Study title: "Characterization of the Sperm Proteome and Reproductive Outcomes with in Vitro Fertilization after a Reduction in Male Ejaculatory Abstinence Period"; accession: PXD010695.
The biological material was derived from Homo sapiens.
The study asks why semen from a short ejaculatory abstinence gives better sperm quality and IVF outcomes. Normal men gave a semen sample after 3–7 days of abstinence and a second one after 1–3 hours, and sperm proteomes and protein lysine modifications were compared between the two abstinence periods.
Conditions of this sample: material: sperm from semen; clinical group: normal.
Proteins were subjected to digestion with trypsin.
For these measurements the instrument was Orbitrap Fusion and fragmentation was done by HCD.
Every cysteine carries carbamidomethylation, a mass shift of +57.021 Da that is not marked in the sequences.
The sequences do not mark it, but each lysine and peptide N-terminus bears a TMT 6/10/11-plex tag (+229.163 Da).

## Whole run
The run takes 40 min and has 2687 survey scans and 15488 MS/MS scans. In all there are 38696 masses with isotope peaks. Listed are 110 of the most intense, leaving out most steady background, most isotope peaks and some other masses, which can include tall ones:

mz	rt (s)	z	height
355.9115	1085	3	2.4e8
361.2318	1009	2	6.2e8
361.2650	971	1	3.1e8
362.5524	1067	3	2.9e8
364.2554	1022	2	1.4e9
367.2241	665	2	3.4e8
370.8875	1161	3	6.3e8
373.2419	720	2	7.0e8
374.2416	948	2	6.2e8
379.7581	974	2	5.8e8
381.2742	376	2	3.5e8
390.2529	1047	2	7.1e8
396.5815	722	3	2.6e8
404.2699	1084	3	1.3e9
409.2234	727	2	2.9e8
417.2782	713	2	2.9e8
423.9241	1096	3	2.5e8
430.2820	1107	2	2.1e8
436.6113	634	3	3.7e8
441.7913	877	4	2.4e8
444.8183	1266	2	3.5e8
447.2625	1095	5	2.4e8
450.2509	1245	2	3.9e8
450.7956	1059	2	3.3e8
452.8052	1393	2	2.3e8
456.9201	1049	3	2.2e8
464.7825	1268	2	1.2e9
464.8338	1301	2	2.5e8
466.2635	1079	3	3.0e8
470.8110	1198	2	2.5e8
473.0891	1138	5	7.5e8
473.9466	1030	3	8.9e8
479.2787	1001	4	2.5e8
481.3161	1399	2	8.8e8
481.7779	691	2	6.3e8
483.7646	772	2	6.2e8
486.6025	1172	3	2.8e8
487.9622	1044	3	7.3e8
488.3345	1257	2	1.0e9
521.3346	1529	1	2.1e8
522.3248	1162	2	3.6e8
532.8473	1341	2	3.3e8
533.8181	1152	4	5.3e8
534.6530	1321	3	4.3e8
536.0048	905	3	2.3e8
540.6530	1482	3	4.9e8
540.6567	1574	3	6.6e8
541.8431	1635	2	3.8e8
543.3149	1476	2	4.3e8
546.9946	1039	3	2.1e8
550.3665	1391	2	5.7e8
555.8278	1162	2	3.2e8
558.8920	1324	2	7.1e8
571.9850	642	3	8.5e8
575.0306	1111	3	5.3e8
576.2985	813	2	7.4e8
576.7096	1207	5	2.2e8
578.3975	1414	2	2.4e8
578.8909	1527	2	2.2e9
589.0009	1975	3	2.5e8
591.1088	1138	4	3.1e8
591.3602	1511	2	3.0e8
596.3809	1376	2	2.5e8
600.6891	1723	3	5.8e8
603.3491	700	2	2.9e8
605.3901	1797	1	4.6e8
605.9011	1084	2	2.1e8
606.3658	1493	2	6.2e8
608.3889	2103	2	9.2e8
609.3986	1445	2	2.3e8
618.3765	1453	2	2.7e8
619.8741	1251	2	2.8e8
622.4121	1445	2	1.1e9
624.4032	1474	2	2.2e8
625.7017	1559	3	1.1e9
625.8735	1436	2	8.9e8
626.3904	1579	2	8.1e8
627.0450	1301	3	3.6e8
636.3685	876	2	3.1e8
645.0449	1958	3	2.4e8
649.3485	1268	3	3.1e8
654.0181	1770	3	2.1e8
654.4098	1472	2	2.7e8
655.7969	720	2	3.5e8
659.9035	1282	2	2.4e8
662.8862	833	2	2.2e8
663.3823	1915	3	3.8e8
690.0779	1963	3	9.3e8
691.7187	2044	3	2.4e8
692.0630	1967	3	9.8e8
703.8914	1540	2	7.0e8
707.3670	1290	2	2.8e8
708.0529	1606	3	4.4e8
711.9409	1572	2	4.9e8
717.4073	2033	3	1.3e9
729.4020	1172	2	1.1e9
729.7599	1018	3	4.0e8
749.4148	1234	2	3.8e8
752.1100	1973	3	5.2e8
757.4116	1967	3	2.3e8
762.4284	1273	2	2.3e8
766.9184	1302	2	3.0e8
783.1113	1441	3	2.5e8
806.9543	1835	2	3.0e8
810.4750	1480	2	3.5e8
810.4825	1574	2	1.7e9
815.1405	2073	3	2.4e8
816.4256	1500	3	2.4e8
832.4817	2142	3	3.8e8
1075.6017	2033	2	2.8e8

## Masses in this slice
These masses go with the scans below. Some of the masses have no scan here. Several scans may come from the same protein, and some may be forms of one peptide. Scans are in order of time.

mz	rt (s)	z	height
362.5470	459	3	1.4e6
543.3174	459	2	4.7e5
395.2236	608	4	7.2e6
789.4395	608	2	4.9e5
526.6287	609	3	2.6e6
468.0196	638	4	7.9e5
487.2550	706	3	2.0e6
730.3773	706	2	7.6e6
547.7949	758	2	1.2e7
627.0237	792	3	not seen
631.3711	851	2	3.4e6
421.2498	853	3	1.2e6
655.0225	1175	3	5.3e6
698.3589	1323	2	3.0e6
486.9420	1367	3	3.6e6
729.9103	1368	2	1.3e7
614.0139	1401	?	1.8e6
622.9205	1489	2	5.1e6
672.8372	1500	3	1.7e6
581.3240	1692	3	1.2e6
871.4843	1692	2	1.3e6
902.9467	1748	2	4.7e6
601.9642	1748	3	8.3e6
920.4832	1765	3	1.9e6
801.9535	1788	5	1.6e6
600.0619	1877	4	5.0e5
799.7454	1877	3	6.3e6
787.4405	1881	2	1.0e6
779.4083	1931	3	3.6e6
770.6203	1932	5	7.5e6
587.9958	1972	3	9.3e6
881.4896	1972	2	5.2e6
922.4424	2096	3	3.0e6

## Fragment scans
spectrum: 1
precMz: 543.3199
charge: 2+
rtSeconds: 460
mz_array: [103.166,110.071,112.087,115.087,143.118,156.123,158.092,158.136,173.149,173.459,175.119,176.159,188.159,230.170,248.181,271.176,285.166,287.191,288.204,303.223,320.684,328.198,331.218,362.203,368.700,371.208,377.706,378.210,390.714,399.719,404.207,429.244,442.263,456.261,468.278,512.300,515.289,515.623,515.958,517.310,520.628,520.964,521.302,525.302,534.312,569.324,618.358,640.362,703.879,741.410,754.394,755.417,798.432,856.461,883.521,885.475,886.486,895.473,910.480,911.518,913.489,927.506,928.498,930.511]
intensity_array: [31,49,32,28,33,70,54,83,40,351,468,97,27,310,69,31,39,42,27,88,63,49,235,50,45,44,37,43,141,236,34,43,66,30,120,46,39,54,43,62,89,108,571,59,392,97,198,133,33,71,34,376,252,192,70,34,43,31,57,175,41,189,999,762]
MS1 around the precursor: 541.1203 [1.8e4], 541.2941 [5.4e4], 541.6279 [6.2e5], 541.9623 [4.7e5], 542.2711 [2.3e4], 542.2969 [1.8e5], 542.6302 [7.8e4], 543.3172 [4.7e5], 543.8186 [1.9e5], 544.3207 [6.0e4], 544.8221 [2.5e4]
Putative IDs: {"THTATGIR": "99%"}
What each peak is: 110.07 immonium H; 112.09 immonium R-NH3; 158.09 y1-NH3; 175.12 y1; 230.17 tag ion; 271.18 y2-NH3; 288.20 y2; 303.22 a1; 320.68 b4^2; 328.20 y3-NH3; 331.22 b1; 362.20 b5-H2O^2; 371.21 b5^2; 378.21 y7^2; 390.71 b6-H2O^2; 399.72 b6^2; 429.24 y4-NH3; 456.26 b7^2; 468.28 b2; 517.31 y5; 534.31 precursor-H2O^2; 569.32 b3; 618.36 y6; 640.36 b4; 741.41 b5; 755.42 y7; 798.43 b6; 883.52 a7; 911.52 b7

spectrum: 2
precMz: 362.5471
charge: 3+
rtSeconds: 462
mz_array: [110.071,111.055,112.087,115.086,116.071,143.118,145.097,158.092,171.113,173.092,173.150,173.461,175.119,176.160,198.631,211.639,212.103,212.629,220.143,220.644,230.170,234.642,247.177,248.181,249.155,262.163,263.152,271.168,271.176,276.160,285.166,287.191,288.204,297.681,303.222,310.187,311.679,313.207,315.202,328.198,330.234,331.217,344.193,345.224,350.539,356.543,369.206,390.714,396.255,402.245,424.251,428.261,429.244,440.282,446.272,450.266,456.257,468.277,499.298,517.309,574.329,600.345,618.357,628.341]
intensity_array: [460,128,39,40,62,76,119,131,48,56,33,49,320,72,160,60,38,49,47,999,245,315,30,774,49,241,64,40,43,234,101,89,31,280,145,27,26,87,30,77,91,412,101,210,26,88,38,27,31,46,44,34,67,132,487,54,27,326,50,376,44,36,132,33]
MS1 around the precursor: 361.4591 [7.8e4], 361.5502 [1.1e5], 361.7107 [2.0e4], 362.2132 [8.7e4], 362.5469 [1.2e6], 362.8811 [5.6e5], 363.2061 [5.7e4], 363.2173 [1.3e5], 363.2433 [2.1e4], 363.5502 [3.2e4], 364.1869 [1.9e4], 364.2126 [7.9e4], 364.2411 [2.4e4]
The same neutral mass as scan 1, in a different charge state and at about the same time. Recurring here: that scan's b1, b2, b7^2, y1, y2, y5 and y6.
Putative IDs: {"THTATGIR": "99%"}
What each peak is: 110.07 immonium H; 112.09 immonium R-NH3; 143.12 internal GI-CO; 145.10 internal TA-CO; 158.09 y1-NH3; 171.11 internal GI; 173.09 internal TA; 175.12 y1; 230.17 tag ion; 234.64 b2^2; 271.18 y2-NH3; 276.16 b3-H2O^2; 285.17 b3^2; 288.20 y2; 303.22 a1; 311.68 b4-H2O^2; 328.20 y3-NH3; 331.22 b1; 345.22 y3; 356.54 precursor-H2O^3; 369.21 y7-H2O^2; 390.71 b6-H2O^2; 428.26 y4-H2O; 429.24 y4-NH3; 440.28 a2; 446.27 y4; 450.27 b2-H2O; 456.26 b7^2; 468.28 b2; 499.30 y5-H2O; 517.31 y5; 600.35 y6-H2O; 618.36 y6

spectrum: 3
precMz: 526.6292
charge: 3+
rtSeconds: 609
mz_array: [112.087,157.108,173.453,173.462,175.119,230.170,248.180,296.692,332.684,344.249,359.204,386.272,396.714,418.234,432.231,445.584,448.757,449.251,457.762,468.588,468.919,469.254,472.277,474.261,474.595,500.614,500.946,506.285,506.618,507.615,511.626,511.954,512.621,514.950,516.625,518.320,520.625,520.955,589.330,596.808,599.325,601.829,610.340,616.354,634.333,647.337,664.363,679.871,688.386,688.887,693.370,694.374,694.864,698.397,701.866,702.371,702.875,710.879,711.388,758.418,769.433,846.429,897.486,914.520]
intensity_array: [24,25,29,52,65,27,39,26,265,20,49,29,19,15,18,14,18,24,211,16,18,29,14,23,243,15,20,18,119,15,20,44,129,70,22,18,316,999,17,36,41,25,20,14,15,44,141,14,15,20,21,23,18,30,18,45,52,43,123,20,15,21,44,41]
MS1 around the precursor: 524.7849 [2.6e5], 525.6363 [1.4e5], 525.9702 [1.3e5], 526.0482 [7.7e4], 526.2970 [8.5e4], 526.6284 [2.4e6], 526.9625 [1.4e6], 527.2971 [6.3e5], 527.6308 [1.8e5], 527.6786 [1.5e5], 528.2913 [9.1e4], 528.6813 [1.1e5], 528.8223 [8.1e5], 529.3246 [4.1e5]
Putative IDs: {"RYDQAVTRPSR": "99%"}
What each peak is: 112.09 immonium R-NH3; 157.11 y1-H2O; 175.12 y1; 230.17 tag ion; 332.68 b3^2; 359.20 y3; 386.27 b1; 396.71 b4^2; 432.23 b5^2; 448.76 y8-H2O^2; 449.25 y8-NH3^2; 457.76 y8^2; 520.63 precursor-H2O^3; 520.96 precursor-NH3^3; 596.81 y10^2; 599.33 y5-NH3; 601.83 b8-NH3^2; 610.34 b8^2; 616.35 y5; 647.34 b3-NH3; 664.36 b3; 693.37 b10-H2O^2; 698.40 y6-NH3; 769.43 y7-NH3; 846.43 b5-NH3; 897.49 y8-NH3; 914.52 y8

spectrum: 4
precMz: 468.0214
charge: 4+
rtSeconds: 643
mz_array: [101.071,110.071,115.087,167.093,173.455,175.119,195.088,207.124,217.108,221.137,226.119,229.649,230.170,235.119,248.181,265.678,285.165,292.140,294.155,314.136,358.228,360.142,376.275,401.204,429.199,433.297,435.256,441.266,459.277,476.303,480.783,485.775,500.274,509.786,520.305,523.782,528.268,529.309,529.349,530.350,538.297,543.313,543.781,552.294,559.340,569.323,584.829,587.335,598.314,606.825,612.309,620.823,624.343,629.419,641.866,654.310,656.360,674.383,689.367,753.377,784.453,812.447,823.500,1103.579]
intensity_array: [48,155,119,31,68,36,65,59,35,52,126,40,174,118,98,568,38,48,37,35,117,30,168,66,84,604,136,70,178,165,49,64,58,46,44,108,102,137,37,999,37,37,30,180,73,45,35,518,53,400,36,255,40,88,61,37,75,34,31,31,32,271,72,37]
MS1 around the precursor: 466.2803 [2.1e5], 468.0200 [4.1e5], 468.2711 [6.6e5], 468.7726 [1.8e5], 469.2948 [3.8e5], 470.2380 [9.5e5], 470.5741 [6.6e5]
Putative IDs: {"QTQPQPHGHVPGK": "90%"}
What each peak is: 101.07 immonium Q; 110.07 immonium H; 167.09 internal HG-CO; 195.09 internal HG; 207.12 internal PH-CO; 226.12 internal QP; 230.17 tag ion; 235.12 internal PH; 265.68 y3^2; 292.14 internal PHG; 294.16 internal GHV; 358.23 b1; 376.28 y1; 429.20 internal PHGH; 433.30 y2; 441.27 b2-H2O; 459.28 b2; 480.78 y7^2; 523.78 b7^2; 528.27 internal PHGHV; 529.31 y8^2; 530.35 y3; 543.78 b8-NH3^2; 552.29 b8^2; 559.34 a3; 569.32 b3-H2O; 584.83 y9-NH3^2; 587.34 b3; 612.31 b9-NH3^2; 620.82 b9^2; 629.42 y4; 641.87 y10^2; 654.31 internal PQPHGH; 784.45 a5; 812.45 b5; 823.50 y6; 1103.58 b8

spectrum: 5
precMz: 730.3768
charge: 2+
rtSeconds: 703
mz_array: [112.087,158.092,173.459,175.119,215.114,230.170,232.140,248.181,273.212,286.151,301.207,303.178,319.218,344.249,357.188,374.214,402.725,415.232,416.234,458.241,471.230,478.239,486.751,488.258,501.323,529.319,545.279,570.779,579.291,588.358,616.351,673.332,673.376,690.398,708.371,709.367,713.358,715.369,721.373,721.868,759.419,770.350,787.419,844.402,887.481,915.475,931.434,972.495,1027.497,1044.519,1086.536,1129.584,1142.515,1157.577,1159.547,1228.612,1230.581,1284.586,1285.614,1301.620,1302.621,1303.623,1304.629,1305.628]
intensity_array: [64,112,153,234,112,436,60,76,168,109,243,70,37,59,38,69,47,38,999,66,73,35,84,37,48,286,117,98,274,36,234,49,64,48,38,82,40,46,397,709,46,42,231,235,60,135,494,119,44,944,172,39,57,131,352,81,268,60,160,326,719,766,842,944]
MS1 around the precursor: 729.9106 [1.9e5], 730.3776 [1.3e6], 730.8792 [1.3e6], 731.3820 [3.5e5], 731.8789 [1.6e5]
Putative IDs: {"ADLSGNQGNAAGR": "99%"}
What each peak is: 112.09 immonium R-NH3; 158.09 y1-NH3; 175.12 y1; 215.11 y2-NH3; 230.17 tag ion; 232.14 y2; 273.21 a1; 286.15 y3-NH3; 301.21 b1; 303.18 y3; 357.19 y4-NH3; 374.21 y4; 416.23 b2; 471.23 y5-NH3; 488.26 y5; 501.32 a3; 529.32 b3; 545.28 y6; 588.36 a4; 616.35 b4; 673.33 y7; 673.38 b5; 721.37 precursor-H2O^2; 721.87 precursor-NH3^2; 759.42 a6; 770.35 y8-NH3; 787.42 b6; 844.40 y9; 887.48 a7; 915.48 b7; 931.43 y10; 972.50 b8; 1027.50 y11-NH3; 1044.52 y11; 1086.54 b9; 1129.58 a10; 1142.52 y12-NH3; 1157.58 b10; 1159.55 y12; 1228.61 b11

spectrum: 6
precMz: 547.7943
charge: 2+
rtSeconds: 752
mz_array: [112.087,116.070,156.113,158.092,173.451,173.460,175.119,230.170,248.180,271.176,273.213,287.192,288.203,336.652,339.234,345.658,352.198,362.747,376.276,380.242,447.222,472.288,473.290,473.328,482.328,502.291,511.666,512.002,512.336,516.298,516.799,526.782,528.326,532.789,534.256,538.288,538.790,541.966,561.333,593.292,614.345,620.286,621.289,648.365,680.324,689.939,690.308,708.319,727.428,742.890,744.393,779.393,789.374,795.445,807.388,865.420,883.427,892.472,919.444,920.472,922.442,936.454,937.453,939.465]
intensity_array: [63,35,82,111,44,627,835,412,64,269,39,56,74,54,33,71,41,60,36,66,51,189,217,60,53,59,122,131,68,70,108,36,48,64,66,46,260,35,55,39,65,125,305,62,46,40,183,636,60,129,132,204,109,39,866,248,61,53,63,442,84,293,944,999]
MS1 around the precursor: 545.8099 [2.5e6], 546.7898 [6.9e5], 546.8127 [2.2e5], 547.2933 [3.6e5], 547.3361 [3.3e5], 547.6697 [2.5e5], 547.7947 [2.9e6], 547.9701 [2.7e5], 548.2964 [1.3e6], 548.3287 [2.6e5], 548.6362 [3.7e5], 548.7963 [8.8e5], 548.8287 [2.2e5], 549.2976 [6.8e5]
Putative IDs: {"GCSSSVLR": "99%"}
What each peak is: 112.09 immonium R-NH3; 158.09 y1-NH3; 175.12 y1; 230.17 tag ion; 271.18 y2-NH3; 287.19 b1; 288.20 y2; 447.22 b2; 534.26 b3; 538.79 precursor-H2O^2; 561.33 y5; 593.29 a4; 621.29 b4; 648.37 y6; 680.32 a5; 690.31 b5-H2O; 708.32 b5; 779.39 a6; 789.37 b6-H2O; 807.39 b6; 892.47 a7; 920.47 b7

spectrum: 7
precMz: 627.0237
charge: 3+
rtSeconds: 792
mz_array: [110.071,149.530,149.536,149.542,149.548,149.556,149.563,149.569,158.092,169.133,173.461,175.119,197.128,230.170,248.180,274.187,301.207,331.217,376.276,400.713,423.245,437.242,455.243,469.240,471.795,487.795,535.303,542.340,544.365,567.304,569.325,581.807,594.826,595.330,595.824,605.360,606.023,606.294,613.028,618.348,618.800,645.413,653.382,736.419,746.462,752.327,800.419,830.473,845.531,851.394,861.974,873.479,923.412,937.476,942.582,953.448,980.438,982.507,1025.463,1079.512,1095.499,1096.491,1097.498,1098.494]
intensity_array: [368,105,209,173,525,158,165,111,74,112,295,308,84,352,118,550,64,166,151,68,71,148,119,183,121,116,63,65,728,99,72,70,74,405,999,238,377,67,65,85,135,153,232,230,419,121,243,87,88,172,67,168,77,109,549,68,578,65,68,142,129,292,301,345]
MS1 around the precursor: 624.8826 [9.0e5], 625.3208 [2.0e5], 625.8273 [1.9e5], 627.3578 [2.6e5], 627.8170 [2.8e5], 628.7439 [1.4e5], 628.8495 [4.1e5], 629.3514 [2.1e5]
Putative IDs: {"TPPQM[Oxidation]HPVTTPAK": "99%"}
What each peak is: 110.07 immonium H; 230.17 tag ion; 331.22 b1; 376.28 y1; 469.24 b6^2; 471.80 y7^2; 544.37 y3; 567.30 b8^2; 645.41 y4; 653.38 b4; 736.42 b5-CH4SO; 746.46 y5; 800.42 b5; 845.53 y6; 873.48 b6-CH4SO; 937.48 b6; 942.58 y7

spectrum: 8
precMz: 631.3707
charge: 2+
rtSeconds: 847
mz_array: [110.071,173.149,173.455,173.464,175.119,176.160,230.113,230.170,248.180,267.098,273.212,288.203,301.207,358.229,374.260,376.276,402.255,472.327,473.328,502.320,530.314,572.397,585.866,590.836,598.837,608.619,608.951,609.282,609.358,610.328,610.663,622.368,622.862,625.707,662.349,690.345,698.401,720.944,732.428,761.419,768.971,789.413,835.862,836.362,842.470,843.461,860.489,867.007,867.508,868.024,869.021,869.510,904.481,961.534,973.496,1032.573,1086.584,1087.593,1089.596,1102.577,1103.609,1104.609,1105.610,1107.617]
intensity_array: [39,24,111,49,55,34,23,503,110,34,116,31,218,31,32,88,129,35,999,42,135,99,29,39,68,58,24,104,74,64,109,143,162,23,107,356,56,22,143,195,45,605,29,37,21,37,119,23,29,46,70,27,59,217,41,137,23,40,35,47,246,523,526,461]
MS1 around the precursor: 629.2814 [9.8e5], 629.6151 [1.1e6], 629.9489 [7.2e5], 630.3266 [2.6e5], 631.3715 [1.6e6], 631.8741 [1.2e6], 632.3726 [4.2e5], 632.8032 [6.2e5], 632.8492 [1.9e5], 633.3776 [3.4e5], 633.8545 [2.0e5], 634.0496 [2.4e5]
Putative IDs: {"ATQCVPK": "99%"}
What each peak is: 230.11 internal TQ; 230.17 tag ion; 273.21 a1; 301.21 b1; 374.26 a2; 376.28 y1; 402.26 b2; 473.33 y2; 502.32 a3; 530.31 b3; 572.40 y3; 622.37 precursor-H2O^2; 622.86 precursor-NH3^2; 662.35 a4; 690.35 b4; 732.43 y4; 761.42 a5; 789.41 b5; 843.46 y5-NH3; 860.49 y5; 961.53 y6

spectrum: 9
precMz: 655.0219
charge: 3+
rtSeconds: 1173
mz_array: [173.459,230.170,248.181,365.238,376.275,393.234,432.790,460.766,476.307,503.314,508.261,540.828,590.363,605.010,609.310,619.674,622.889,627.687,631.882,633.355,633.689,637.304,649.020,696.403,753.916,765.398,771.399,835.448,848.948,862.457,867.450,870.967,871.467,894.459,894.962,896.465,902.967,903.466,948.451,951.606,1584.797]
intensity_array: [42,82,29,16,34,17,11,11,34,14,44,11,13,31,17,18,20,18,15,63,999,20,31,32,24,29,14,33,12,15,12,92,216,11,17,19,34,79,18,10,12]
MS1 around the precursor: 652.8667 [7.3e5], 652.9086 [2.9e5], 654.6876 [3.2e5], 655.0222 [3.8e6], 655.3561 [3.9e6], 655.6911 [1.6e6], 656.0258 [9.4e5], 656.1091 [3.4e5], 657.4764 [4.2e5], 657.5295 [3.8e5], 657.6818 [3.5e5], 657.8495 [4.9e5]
Putative IDs: {"YDEM[Oxidation]VESMKK": "90%"}
What each peak is: 230.17 tag ion; 365.24 a1; 376.28 y1; 393.23 b1; 432.79 y3^2; 476.31 y4^2; 508.26 b2; 540.83 y5^2; 590.36 y6^2; 609.31 a3; 633.69 precursor-CH4SO^3; 637.30 b3; 649.02 precursor-H2O^3; 948.45 b6-CH4SO; 951.61 y4

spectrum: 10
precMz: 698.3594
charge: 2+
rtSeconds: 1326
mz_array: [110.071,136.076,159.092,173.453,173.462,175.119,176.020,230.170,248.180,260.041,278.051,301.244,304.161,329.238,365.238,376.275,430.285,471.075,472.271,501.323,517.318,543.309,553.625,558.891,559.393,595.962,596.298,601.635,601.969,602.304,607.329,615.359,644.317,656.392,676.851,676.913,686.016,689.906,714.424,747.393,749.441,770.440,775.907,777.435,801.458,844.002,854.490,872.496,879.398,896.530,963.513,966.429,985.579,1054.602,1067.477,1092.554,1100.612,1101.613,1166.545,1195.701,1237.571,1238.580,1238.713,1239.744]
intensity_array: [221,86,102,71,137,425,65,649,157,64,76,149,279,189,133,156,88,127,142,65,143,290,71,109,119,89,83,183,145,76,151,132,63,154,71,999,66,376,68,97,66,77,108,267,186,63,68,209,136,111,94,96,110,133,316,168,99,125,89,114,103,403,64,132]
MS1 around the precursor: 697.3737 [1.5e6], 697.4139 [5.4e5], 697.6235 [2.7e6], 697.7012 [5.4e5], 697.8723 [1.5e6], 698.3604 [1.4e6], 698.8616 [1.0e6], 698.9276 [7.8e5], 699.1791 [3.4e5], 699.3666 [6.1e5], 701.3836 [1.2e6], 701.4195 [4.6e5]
Putative IDs: {"VTSPYWEER": "99%"}
What each peak is: 136.08 immonium Y; 159.09 immonium W; 175.12 y1; 230.17 tag ion; 301.24 a1; 304.16 y2; 329.24 b1; 430.29 b2; 517.32 b3; 749.44 a5; 777.44 b5; 879.40 y6; 963.51 b6; 966.43 y7; 1067.48 y8; 1092.55 b7

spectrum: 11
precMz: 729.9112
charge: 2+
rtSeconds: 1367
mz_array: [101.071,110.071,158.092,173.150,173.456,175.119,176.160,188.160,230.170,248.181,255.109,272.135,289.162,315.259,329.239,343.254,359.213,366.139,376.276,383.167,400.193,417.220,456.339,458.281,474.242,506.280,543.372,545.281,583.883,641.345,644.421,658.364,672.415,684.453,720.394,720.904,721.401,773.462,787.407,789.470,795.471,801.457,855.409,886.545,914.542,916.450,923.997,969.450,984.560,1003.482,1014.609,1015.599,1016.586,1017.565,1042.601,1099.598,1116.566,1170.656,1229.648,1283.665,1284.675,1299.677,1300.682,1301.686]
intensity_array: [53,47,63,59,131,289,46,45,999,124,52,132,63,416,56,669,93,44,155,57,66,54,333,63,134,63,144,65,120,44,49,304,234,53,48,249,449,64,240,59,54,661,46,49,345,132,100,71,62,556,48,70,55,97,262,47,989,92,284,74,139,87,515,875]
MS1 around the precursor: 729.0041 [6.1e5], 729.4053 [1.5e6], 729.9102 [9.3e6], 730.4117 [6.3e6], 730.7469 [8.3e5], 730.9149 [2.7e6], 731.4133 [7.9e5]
Putative IDs: {"ILSEELQQNR": "99%"}
What each peak is: 101.07 immonium Q; 158.09 y1-NH3; 175.12 y1; 230.17 tag ion; 272.14 y2-NH3; 289.16 y2; 315.26 a1; 343.25 b1; 400.19 y3-NH3; 417.22 y3; 456.34 b2; 543.37 b3; 545.28 y4; 644.42 a4; 658.36 y5; 672.42 b4; 720.90 precursor-H2O^2; 721.40 precursor-NH3^2; 773.46 a5; 787.41 y6; 801.46 b5; 886.55 a6; 914.54 b6; 916.45 y7; 1003.48 y8; 1014.61 a7; 1042.60 b7; 1116.57 y9; 1170.66 b8

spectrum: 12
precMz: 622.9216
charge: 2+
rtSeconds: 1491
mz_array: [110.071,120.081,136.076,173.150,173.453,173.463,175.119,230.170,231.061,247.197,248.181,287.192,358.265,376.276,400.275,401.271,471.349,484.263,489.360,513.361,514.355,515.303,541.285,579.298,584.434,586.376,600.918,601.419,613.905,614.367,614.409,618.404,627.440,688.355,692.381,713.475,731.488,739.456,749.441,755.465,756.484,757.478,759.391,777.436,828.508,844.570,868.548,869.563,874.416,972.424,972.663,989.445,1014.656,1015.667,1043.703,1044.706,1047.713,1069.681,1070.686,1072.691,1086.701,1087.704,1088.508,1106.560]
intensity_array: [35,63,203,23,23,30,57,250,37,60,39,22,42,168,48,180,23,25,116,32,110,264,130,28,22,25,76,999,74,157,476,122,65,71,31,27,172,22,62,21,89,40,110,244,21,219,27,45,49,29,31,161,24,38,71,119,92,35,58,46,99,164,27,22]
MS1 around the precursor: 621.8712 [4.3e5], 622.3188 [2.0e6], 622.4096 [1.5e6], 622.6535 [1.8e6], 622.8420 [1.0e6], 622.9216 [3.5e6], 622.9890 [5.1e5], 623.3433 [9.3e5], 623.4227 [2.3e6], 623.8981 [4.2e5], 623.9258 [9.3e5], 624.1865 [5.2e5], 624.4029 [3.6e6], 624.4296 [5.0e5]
Putative IDs: {"GLTLAALK": "90%"}
What each peak is: 230.17 tag ion; 287.19 b1; 358.27 y1-H2O; 376.28 y1; 400.28 b2; 471.35 y2-H2O; 489.36 y2; 614.41 b4; 756.48 b6; 869.56 b7

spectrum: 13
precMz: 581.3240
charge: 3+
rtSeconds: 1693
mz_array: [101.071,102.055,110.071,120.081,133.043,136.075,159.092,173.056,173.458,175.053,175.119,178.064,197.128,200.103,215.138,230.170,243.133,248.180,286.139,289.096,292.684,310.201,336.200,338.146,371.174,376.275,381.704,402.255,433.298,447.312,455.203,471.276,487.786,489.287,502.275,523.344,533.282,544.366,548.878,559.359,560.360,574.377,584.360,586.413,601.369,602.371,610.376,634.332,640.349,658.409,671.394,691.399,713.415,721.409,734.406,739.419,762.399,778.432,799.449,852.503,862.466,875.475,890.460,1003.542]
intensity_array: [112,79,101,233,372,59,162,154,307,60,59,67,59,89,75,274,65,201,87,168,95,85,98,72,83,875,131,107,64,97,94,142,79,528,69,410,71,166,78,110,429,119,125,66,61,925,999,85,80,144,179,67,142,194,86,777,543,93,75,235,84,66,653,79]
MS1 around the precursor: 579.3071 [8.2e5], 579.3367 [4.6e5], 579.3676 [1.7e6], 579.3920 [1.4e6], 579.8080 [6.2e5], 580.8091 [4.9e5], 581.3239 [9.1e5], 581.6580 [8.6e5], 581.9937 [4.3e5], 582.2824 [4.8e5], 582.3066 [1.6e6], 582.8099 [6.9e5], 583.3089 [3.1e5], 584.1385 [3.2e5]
Putative IDs: {"TASLCQLESFK": "99%"}
What each peak is: 101.07 immonium Q; 102.06 immonium E; 120.08 immonium F; 133.04 immonium C(cam); 215.14 internal LE-CO; 230.17 tag ion; 243.13 internal LE; 289.10 internal CQ; 376.28 y1; 402.26 b2; 471.28 b3-H2O; 489.29 b3; 523.34 y2; 574.38 a4; 584.36 b4-H2O; 602.37 b4; 610.38 y3; 721.41 y4-H2O; 734.41 a5; 739.42 y4; 762.40 b5; 852.50 y5; 862.47 a6; 890.46 b6; 1003.54 b7

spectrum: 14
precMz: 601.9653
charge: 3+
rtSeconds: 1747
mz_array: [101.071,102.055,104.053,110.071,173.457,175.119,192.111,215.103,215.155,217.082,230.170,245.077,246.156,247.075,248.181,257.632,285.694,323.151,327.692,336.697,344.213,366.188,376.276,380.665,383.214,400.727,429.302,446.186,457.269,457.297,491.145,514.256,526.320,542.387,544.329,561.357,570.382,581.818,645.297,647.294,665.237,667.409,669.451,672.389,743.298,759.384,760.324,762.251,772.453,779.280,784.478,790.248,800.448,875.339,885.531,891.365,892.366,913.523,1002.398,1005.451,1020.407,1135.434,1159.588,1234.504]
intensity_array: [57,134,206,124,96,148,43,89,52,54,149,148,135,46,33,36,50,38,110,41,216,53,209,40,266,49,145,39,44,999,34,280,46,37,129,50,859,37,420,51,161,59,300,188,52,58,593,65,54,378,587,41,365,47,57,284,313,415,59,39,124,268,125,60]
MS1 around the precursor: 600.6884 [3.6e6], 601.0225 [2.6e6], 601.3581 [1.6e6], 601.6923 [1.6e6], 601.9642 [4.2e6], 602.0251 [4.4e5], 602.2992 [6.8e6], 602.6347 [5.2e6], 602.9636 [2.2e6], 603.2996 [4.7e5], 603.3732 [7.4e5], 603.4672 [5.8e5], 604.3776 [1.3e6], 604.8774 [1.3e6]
Putative IDs: {"NILVDEMDMMHAR": "99%"}
What each peak is: 102.06 immonium E; 104.05 immonium M; 110.07 immonium H; 175.12 y1; 192.11 y3^2; 215.10 internal VD; 217.08 internal DE-CO; 230.17 tag ion; 245.08 internal DE; 246.16 y2; 247.08 internal MD; 257.63 y4^2; 323.15 y5^2; 344.21 b1; 366.19 y3-NH3; 380.67 y6^2; 383.21 y3; 429.30 a2; 446.19 y7^2; 457.30 b2; 491.15 internal DEMD; 514.26 y4; 542.39 a3; 570.38 b3; 645.30 y5; 669.45 b4; 743.30 y6-NH3; 760.32 y6; 784.48 b5; 885.53 a6; 891.37 y7; 892.37 y7+i; 913.52 b6; 1002.40 y8-H2O; 1020.41 y8; 1135.43 y9; 1159.59 b8; 1234.50 y10

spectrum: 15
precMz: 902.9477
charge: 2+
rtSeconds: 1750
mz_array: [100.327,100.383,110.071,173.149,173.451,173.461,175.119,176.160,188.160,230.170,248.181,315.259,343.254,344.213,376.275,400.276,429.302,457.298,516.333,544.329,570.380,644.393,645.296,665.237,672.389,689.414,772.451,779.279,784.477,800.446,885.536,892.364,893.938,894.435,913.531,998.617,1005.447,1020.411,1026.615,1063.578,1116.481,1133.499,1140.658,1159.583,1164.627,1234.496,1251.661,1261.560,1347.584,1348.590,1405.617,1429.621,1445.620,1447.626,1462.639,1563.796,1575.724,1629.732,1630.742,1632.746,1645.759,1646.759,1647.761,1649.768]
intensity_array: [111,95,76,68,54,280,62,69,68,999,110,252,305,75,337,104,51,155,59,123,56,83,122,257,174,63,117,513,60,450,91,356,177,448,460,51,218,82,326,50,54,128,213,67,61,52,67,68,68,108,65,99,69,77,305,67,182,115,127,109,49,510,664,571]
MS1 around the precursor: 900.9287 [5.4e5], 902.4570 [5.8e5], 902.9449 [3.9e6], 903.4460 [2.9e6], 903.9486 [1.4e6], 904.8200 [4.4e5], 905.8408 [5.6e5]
Putative IDs: {"NILVDEMDMMHAR via the M+1 peak": "75%"}
What each peak is: 110.07 immonium H; 175.12 y1; 230.17 tag ion; 344.21 b1; 429.30 a2; 457.30 b2; 570.38 b3; 645.30 y5; 784.48 b5; 1020.41 y8; 1159.58 b8; 1234.50 y10; 1347.58 y11; 1348.59 y11+i

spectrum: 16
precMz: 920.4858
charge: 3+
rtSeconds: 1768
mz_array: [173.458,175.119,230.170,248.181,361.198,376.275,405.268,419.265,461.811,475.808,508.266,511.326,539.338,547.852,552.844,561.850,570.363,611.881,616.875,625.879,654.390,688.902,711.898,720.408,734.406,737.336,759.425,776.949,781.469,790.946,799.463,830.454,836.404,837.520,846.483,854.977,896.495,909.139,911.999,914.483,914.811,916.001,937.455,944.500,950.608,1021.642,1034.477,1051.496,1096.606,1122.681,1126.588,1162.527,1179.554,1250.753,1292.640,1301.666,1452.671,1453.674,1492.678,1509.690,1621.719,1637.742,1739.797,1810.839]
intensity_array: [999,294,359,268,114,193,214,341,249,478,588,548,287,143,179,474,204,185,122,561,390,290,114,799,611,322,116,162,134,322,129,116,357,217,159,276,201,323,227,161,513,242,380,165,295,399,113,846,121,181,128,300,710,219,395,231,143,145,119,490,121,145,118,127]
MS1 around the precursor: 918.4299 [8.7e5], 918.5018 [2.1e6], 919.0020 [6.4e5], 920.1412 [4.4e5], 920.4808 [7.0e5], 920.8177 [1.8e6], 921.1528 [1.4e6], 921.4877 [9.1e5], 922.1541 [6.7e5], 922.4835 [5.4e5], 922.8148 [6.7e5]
Putative IDs: {"KSYIATQGCLQNTVNDFWR": "99%"}
What each peak is: 175.12 y1; 230.17 tag ion; 361.20 y2; 419.27 b3^2; 475.81 b4^2; 508.27 y3; 511.33 b5^2; 552.84 b6-H2O^2; 561.85 b6^2; 616.88 b7-H2O^2; 625.88 b7^2; 654.39 b8^2; 734.41 b9^2; 737.34 y5; 790.95 b10^2; 836.40 y6; 837.52 b3; 854.98 b11^2; 912.00 b12^2; 914.48 precursor-H2O^3; 914.81 precursor-NH3^3; 937.46 y7; 950.61 b4; 1021.64 b5; 1034.48 y8-NH3; 1051.50 y8; 1126.59 b16^2; 1162.53 y9-NH3; 1179.55 y9; 1250.75 b7; 1292.64 y10; 1452.67 y11; 1453.67 y11+i; 1509.69 y12; 1637.74 y13
Probable co-eluting peptide: TWELANNM[Oxidation]QEAQSIDEIYK, charge 3, m/z 919.80; its peaks: 376.28 y1; 539.34 y2; 759.43 b4; 781.47 y4; 896.50 y5; 944.50 b6; 1096.61 y7

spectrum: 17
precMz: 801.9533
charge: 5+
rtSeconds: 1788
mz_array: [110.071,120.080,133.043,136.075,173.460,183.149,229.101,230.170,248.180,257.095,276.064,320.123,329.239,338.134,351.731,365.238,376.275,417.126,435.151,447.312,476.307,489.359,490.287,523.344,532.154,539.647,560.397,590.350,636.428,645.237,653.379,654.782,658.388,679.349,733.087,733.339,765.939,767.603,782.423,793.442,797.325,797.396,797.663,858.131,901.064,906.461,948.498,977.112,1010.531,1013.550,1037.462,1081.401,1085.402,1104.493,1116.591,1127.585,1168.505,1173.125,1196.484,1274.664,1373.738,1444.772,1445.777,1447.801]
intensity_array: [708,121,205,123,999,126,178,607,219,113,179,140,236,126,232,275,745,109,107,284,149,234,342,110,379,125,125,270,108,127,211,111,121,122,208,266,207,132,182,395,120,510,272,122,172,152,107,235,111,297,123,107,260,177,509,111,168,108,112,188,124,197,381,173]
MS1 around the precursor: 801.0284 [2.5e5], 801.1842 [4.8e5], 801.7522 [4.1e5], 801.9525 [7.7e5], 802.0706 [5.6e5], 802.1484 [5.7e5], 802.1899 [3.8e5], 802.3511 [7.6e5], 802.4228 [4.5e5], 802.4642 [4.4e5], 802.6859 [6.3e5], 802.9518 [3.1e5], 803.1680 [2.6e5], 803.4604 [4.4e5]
Putative IDs: no reliable match

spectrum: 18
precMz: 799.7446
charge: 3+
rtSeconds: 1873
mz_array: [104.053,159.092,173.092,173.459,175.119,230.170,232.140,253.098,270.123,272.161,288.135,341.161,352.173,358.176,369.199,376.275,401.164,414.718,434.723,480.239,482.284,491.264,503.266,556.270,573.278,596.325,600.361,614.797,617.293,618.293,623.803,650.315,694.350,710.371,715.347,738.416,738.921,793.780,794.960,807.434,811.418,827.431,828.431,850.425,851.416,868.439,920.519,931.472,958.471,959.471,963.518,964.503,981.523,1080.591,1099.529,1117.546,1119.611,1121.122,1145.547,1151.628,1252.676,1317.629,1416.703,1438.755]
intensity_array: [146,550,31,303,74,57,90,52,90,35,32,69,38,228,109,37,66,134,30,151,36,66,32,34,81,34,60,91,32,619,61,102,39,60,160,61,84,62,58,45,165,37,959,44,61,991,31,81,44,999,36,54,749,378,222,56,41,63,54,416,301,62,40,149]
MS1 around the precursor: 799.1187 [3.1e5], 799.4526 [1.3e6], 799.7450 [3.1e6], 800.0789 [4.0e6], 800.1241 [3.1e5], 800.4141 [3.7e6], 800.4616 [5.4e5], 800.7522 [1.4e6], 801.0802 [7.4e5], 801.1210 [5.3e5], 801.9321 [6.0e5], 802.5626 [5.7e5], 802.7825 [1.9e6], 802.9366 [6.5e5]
Putative IDs: {"DASDPLMWTAVIGTNNIHGR": "99%"}
What each peak is: 104.05 immonium M; 159.09 immonium W; 173.09 internal TA; 175.12 y1; 230.17 tag ion; 232.14 y2; 270.12 internal WT-H2O; 272.16 internal TAV; 288.14 internal WT; 352.17 y3-NH3; 369.20 y3; 434.72 y8^2; 482.28 y4; 491.26 y9^2; 503.27 b3; 596.33 y5; 618.29 b4; 710.37 y6; 715.35 b5; 811.42 y7; 828.43 b6; 850.43 y8-H2O; 851.42 y8-NH3; 868.44 y8; 931.47 a7; 959.47 b7; 963.52 y9-H2O; 964.50 y9-NH3; 981.52 y9; 1080.59 y10; 1145.55 b8; 1151.63 y11; 1252.68 y12; 1317.63 b10; 1416.70 b11; 1438.76 y13

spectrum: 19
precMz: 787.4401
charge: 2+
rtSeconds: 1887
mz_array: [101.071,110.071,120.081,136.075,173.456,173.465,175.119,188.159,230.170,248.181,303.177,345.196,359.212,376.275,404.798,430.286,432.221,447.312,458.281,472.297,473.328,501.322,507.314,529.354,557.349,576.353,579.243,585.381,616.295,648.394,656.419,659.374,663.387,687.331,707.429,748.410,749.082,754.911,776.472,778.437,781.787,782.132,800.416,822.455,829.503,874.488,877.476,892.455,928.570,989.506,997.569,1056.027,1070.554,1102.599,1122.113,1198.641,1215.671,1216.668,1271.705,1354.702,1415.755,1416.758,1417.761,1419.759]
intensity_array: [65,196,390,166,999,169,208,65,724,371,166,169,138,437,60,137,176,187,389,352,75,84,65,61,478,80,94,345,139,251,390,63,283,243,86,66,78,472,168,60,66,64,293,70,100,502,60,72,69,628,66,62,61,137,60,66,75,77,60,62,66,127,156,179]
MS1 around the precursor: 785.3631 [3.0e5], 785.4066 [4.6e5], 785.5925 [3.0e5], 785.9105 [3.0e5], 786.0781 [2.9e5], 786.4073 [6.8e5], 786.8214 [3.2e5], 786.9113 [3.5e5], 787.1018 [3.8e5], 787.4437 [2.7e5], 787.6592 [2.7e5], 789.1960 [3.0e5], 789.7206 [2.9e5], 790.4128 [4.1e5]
Putative IDs: {"ELIPFVVDEQR": "90%"}
What each peak is: 101.07 immonium Q; 120.08 immonium F; 175.12 y1; 230.17 tag ion; 303.18 y2; 359.21 b1; 432.22 y3; 472.30 b2; 585.38 b3; 687.33 internal PFVVDE; 778.44 precursor-H2O^2; 829.50 b5; 892.46 y7; 928.57 b6; 989.51 y8; 1102.60 y9; 1198.64 y10-NH3; 1215.67 y10; 1216.67 y10+i; 1271.71 b9

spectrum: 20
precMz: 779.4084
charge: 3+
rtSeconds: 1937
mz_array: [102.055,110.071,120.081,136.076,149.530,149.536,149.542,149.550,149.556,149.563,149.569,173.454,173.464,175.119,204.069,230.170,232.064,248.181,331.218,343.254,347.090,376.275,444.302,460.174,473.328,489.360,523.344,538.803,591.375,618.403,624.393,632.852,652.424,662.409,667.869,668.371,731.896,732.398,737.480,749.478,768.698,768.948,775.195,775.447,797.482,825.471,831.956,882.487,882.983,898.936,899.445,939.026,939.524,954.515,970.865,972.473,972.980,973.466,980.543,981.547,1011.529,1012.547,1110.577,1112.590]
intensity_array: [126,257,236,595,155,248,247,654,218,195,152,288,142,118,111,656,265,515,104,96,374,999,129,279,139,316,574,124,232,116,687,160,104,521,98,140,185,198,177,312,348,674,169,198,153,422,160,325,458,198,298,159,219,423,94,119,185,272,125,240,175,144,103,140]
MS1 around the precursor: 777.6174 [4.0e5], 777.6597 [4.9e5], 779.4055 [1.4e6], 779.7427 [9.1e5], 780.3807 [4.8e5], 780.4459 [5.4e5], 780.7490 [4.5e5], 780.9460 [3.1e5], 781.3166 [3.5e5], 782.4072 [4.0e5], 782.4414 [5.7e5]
Putative IDs: {"TLFAYEGTNEDELTFK": "99%"}
What each peak is: 102.06 immonium E; 120.08 immonium F; 136.08 immonium Y; 230.17 tag ion; 331.22 b1; 376.28 y1; 444.30 b2; 523.34 y2; 591.38 b3; 624.39 y3; 662.41 b4; 737.48 y4; 797.48 a5; 825.47 b5; 954.52 b6; 981.55 y6; 1011.53 b7; 1112.59 b8

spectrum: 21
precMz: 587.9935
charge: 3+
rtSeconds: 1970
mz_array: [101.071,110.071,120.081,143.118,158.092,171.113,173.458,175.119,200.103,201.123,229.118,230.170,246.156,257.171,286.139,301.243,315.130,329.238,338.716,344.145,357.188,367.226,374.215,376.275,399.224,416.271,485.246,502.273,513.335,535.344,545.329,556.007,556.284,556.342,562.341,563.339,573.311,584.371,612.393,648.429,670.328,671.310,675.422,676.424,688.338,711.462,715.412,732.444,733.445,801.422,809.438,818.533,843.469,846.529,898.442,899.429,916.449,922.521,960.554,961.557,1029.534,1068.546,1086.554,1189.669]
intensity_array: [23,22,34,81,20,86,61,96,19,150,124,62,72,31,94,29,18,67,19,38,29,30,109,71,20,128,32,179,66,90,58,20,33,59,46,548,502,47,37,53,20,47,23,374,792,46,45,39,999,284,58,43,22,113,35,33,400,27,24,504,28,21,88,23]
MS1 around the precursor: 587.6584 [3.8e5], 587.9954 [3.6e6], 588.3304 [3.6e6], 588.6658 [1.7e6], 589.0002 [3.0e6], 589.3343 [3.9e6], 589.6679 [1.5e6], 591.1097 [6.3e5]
Putative IDs: {"VSFLGLDLDAQQAR": "99%"}
What each peak is: 101.07 immonium Q; 120.08 immonium F; 143.12 internal LG-CO; 158.09 y1-NH3; 171.11 internal LG; 175.12 y1; 200.10 internal AQ; 201.12 internal LD-CO; 229.12 internal LD; 230.17 tag ion; 246.16 y2; 286.14 internal GLD; 301.24 a1; 315.13 internal DAQ; 329.24 b1; 344.15 internal DLD; 357.19 y3-NH3; 374.22 y3; 399.22 internal LGLD; 416.27 b2; 485.25 y4-NH3; 502.27 y4; 535.34 a3; 545.33 b3-H2O; 556.28 y5-NH3; 563.34 b3; 573.31 y5; 648.43 a4; 670.33 y6-H2O; 671.31 y6-NH3; 676.42 b4; 688.34 y6; 733.45 b5; 801.42 y7; 818.53 a6; 846.53 b6; 898.44 y8-H2O; 899.43 y8-NH3; 916.45 y8; 961.56 b7; 1029.53 y9; 1068.55 y10-H2O; 1086.55 y10; 1189.67 b9

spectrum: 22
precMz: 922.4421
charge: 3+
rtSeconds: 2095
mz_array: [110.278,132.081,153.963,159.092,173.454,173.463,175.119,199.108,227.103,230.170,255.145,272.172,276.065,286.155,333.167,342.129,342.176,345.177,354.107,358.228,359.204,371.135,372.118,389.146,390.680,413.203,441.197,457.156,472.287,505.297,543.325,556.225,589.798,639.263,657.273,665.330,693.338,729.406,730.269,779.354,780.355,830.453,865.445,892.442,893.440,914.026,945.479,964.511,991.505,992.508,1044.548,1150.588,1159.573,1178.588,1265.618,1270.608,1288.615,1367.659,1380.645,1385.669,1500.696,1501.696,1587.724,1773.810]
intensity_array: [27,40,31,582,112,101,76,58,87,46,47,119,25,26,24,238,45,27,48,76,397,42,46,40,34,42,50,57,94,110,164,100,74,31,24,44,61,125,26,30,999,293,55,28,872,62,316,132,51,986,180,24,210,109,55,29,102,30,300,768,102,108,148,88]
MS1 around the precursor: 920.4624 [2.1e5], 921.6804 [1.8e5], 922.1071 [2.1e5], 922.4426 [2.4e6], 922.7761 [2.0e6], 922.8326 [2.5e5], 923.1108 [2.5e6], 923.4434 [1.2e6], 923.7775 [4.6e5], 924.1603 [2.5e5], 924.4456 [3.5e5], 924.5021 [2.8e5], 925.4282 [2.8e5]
Putative IDs: {"GAFCDLVWSDPEDVDTWAISPR": "99%"}
What each peak is: 159.09 immonium W; 175.12 y1; 199.11 internal PE-CO; 227.10 internal PE; 230.17 tag ion; 255.15 y2-NH3; 272.17 y2; 276.07 internal CD; 286.16 internal VW; 342.13 internal DPE; 342.18 y3-NH3; 358.23 b2; 359.20 y3; 371.14 internal WSD-H2O; 389.15 internal WSD; 441.20 internal PEDV; 457.16 internal DPED; 472.29 y4; 505.30 b3; 543.33 y5; 556.23 internal PEDVD; 657.27 internal PEDVDT; 665.33 b4; 693.34 y12^2; 729.41 y6; 780.36 b5; 830.45 y7; 865.45 a6; 893.44 b6; 945.48 y8; 964.51 a7; 992.51 b7; 1044.55 y9; 1150.59 a8; 1159.57 y10; 1178.59 b8; 1265.62 b9; 1270.61 y11-H2O; 1288.62 y11; 1367.66 y12-H2O; 1380.65 b10; 1385.67 y12; 1500.70 y13; 1501.70 y13+i; 1587.72 y14; 1773.81 y15

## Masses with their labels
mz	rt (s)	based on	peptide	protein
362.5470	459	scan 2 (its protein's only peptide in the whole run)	THTATGIR	ITGAM (rests on one peptide)
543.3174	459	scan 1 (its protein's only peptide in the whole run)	THTATGIR	ITGAM (rests on one peptide)
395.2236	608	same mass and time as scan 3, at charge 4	RYDQAVTRPSR	IQCN
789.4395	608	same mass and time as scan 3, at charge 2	RYDQAVTRPSR	IQCN
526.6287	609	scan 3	RYDQAVTRPSR	IQCN
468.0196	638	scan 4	QTQPQPHGHVPGK	IQCN
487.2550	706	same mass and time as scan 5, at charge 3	ADLSGNQGNAAGR	IQCN
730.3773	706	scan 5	ADLSGNQGNAAGR	IQCN
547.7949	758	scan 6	GCSSSVLR	H1-7
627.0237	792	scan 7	TPPQM[Oxidation]HPVTTPAK	IQCN
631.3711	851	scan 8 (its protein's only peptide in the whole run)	ATQCVPK	GRPEL1 (rests on one peptide)
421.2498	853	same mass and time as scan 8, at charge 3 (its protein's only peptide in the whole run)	ATQCVPK	GRPEL1 (rests on one peptide)
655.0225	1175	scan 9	YDEM[Oxidation]VESMKK	YWHAE
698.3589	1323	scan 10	VTSPYWEER	CYLD
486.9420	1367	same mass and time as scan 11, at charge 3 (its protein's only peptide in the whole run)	ILSEELQQNR	SPMIP7 (rests on one peptide)
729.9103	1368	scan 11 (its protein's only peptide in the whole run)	ILSEELQQNR	SPMIP7 (rests on one peptide)
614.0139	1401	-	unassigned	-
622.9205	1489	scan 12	GLTLAALK	H1-7
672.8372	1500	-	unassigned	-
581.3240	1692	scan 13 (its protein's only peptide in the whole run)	TASLCQLESFK	TPRG1L (rests on one peptide)
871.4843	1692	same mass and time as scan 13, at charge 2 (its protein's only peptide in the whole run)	TASLCQLESFK	TPRG1L (rests on one peptide)
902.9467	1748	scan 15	NILVDEMDMMHAR via the M+1 peak (uncertain)	IQCN, if the peptide is right
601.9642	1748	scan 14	NILVDEMDMMHAR	IQCN
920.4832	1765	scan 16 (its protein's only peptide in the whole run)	KSYIATQGCLQNTVNDFWR	PTPN11 (rests on one peptide)
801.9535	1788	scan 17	unassigned	-
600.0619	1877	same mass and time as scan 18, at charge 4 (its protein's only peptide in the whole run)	DASDPLMWTAVIGTNNIHGR	TMPRSS12 (rests on one peptide)
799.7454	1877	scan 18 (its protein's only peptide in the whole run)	DASDPLMWTAVIGTNNIHGR	TMPRSS12 (rests on one peptide)
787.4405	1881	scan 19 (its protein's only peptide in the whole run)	ELIPFVVDEQR	QRICH2 (rests on one peptide)
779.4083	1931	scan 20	TLFAYEGTNEDELTFK	CD2AP
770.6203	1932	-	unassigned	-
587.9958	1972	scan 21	VSFLGLDLDAQQAR	ACE
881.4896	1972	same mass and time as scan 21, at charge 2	VSFLGLDLDAQQAR	ACE
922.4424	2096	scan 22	GAFCDLVWSDPEDVDTWAISPR	PPP6C

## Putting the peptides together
- Scans 3, 4, 5, 7 and 14: 5 peptides of IQ domain-containing protein N (IQCN, Q9H0B3). These scans cover residues 7-19, 93-105, 301-311, 453-465 and 803-815 of its 1180 residues. Scan 15 may belong here too.
- Scans 6 and 12: 2 peptides of Testis-specific H1 histone (H1-7, Q75WM6). These scans cover residues 52-59 and 73-80 of its 255 residues.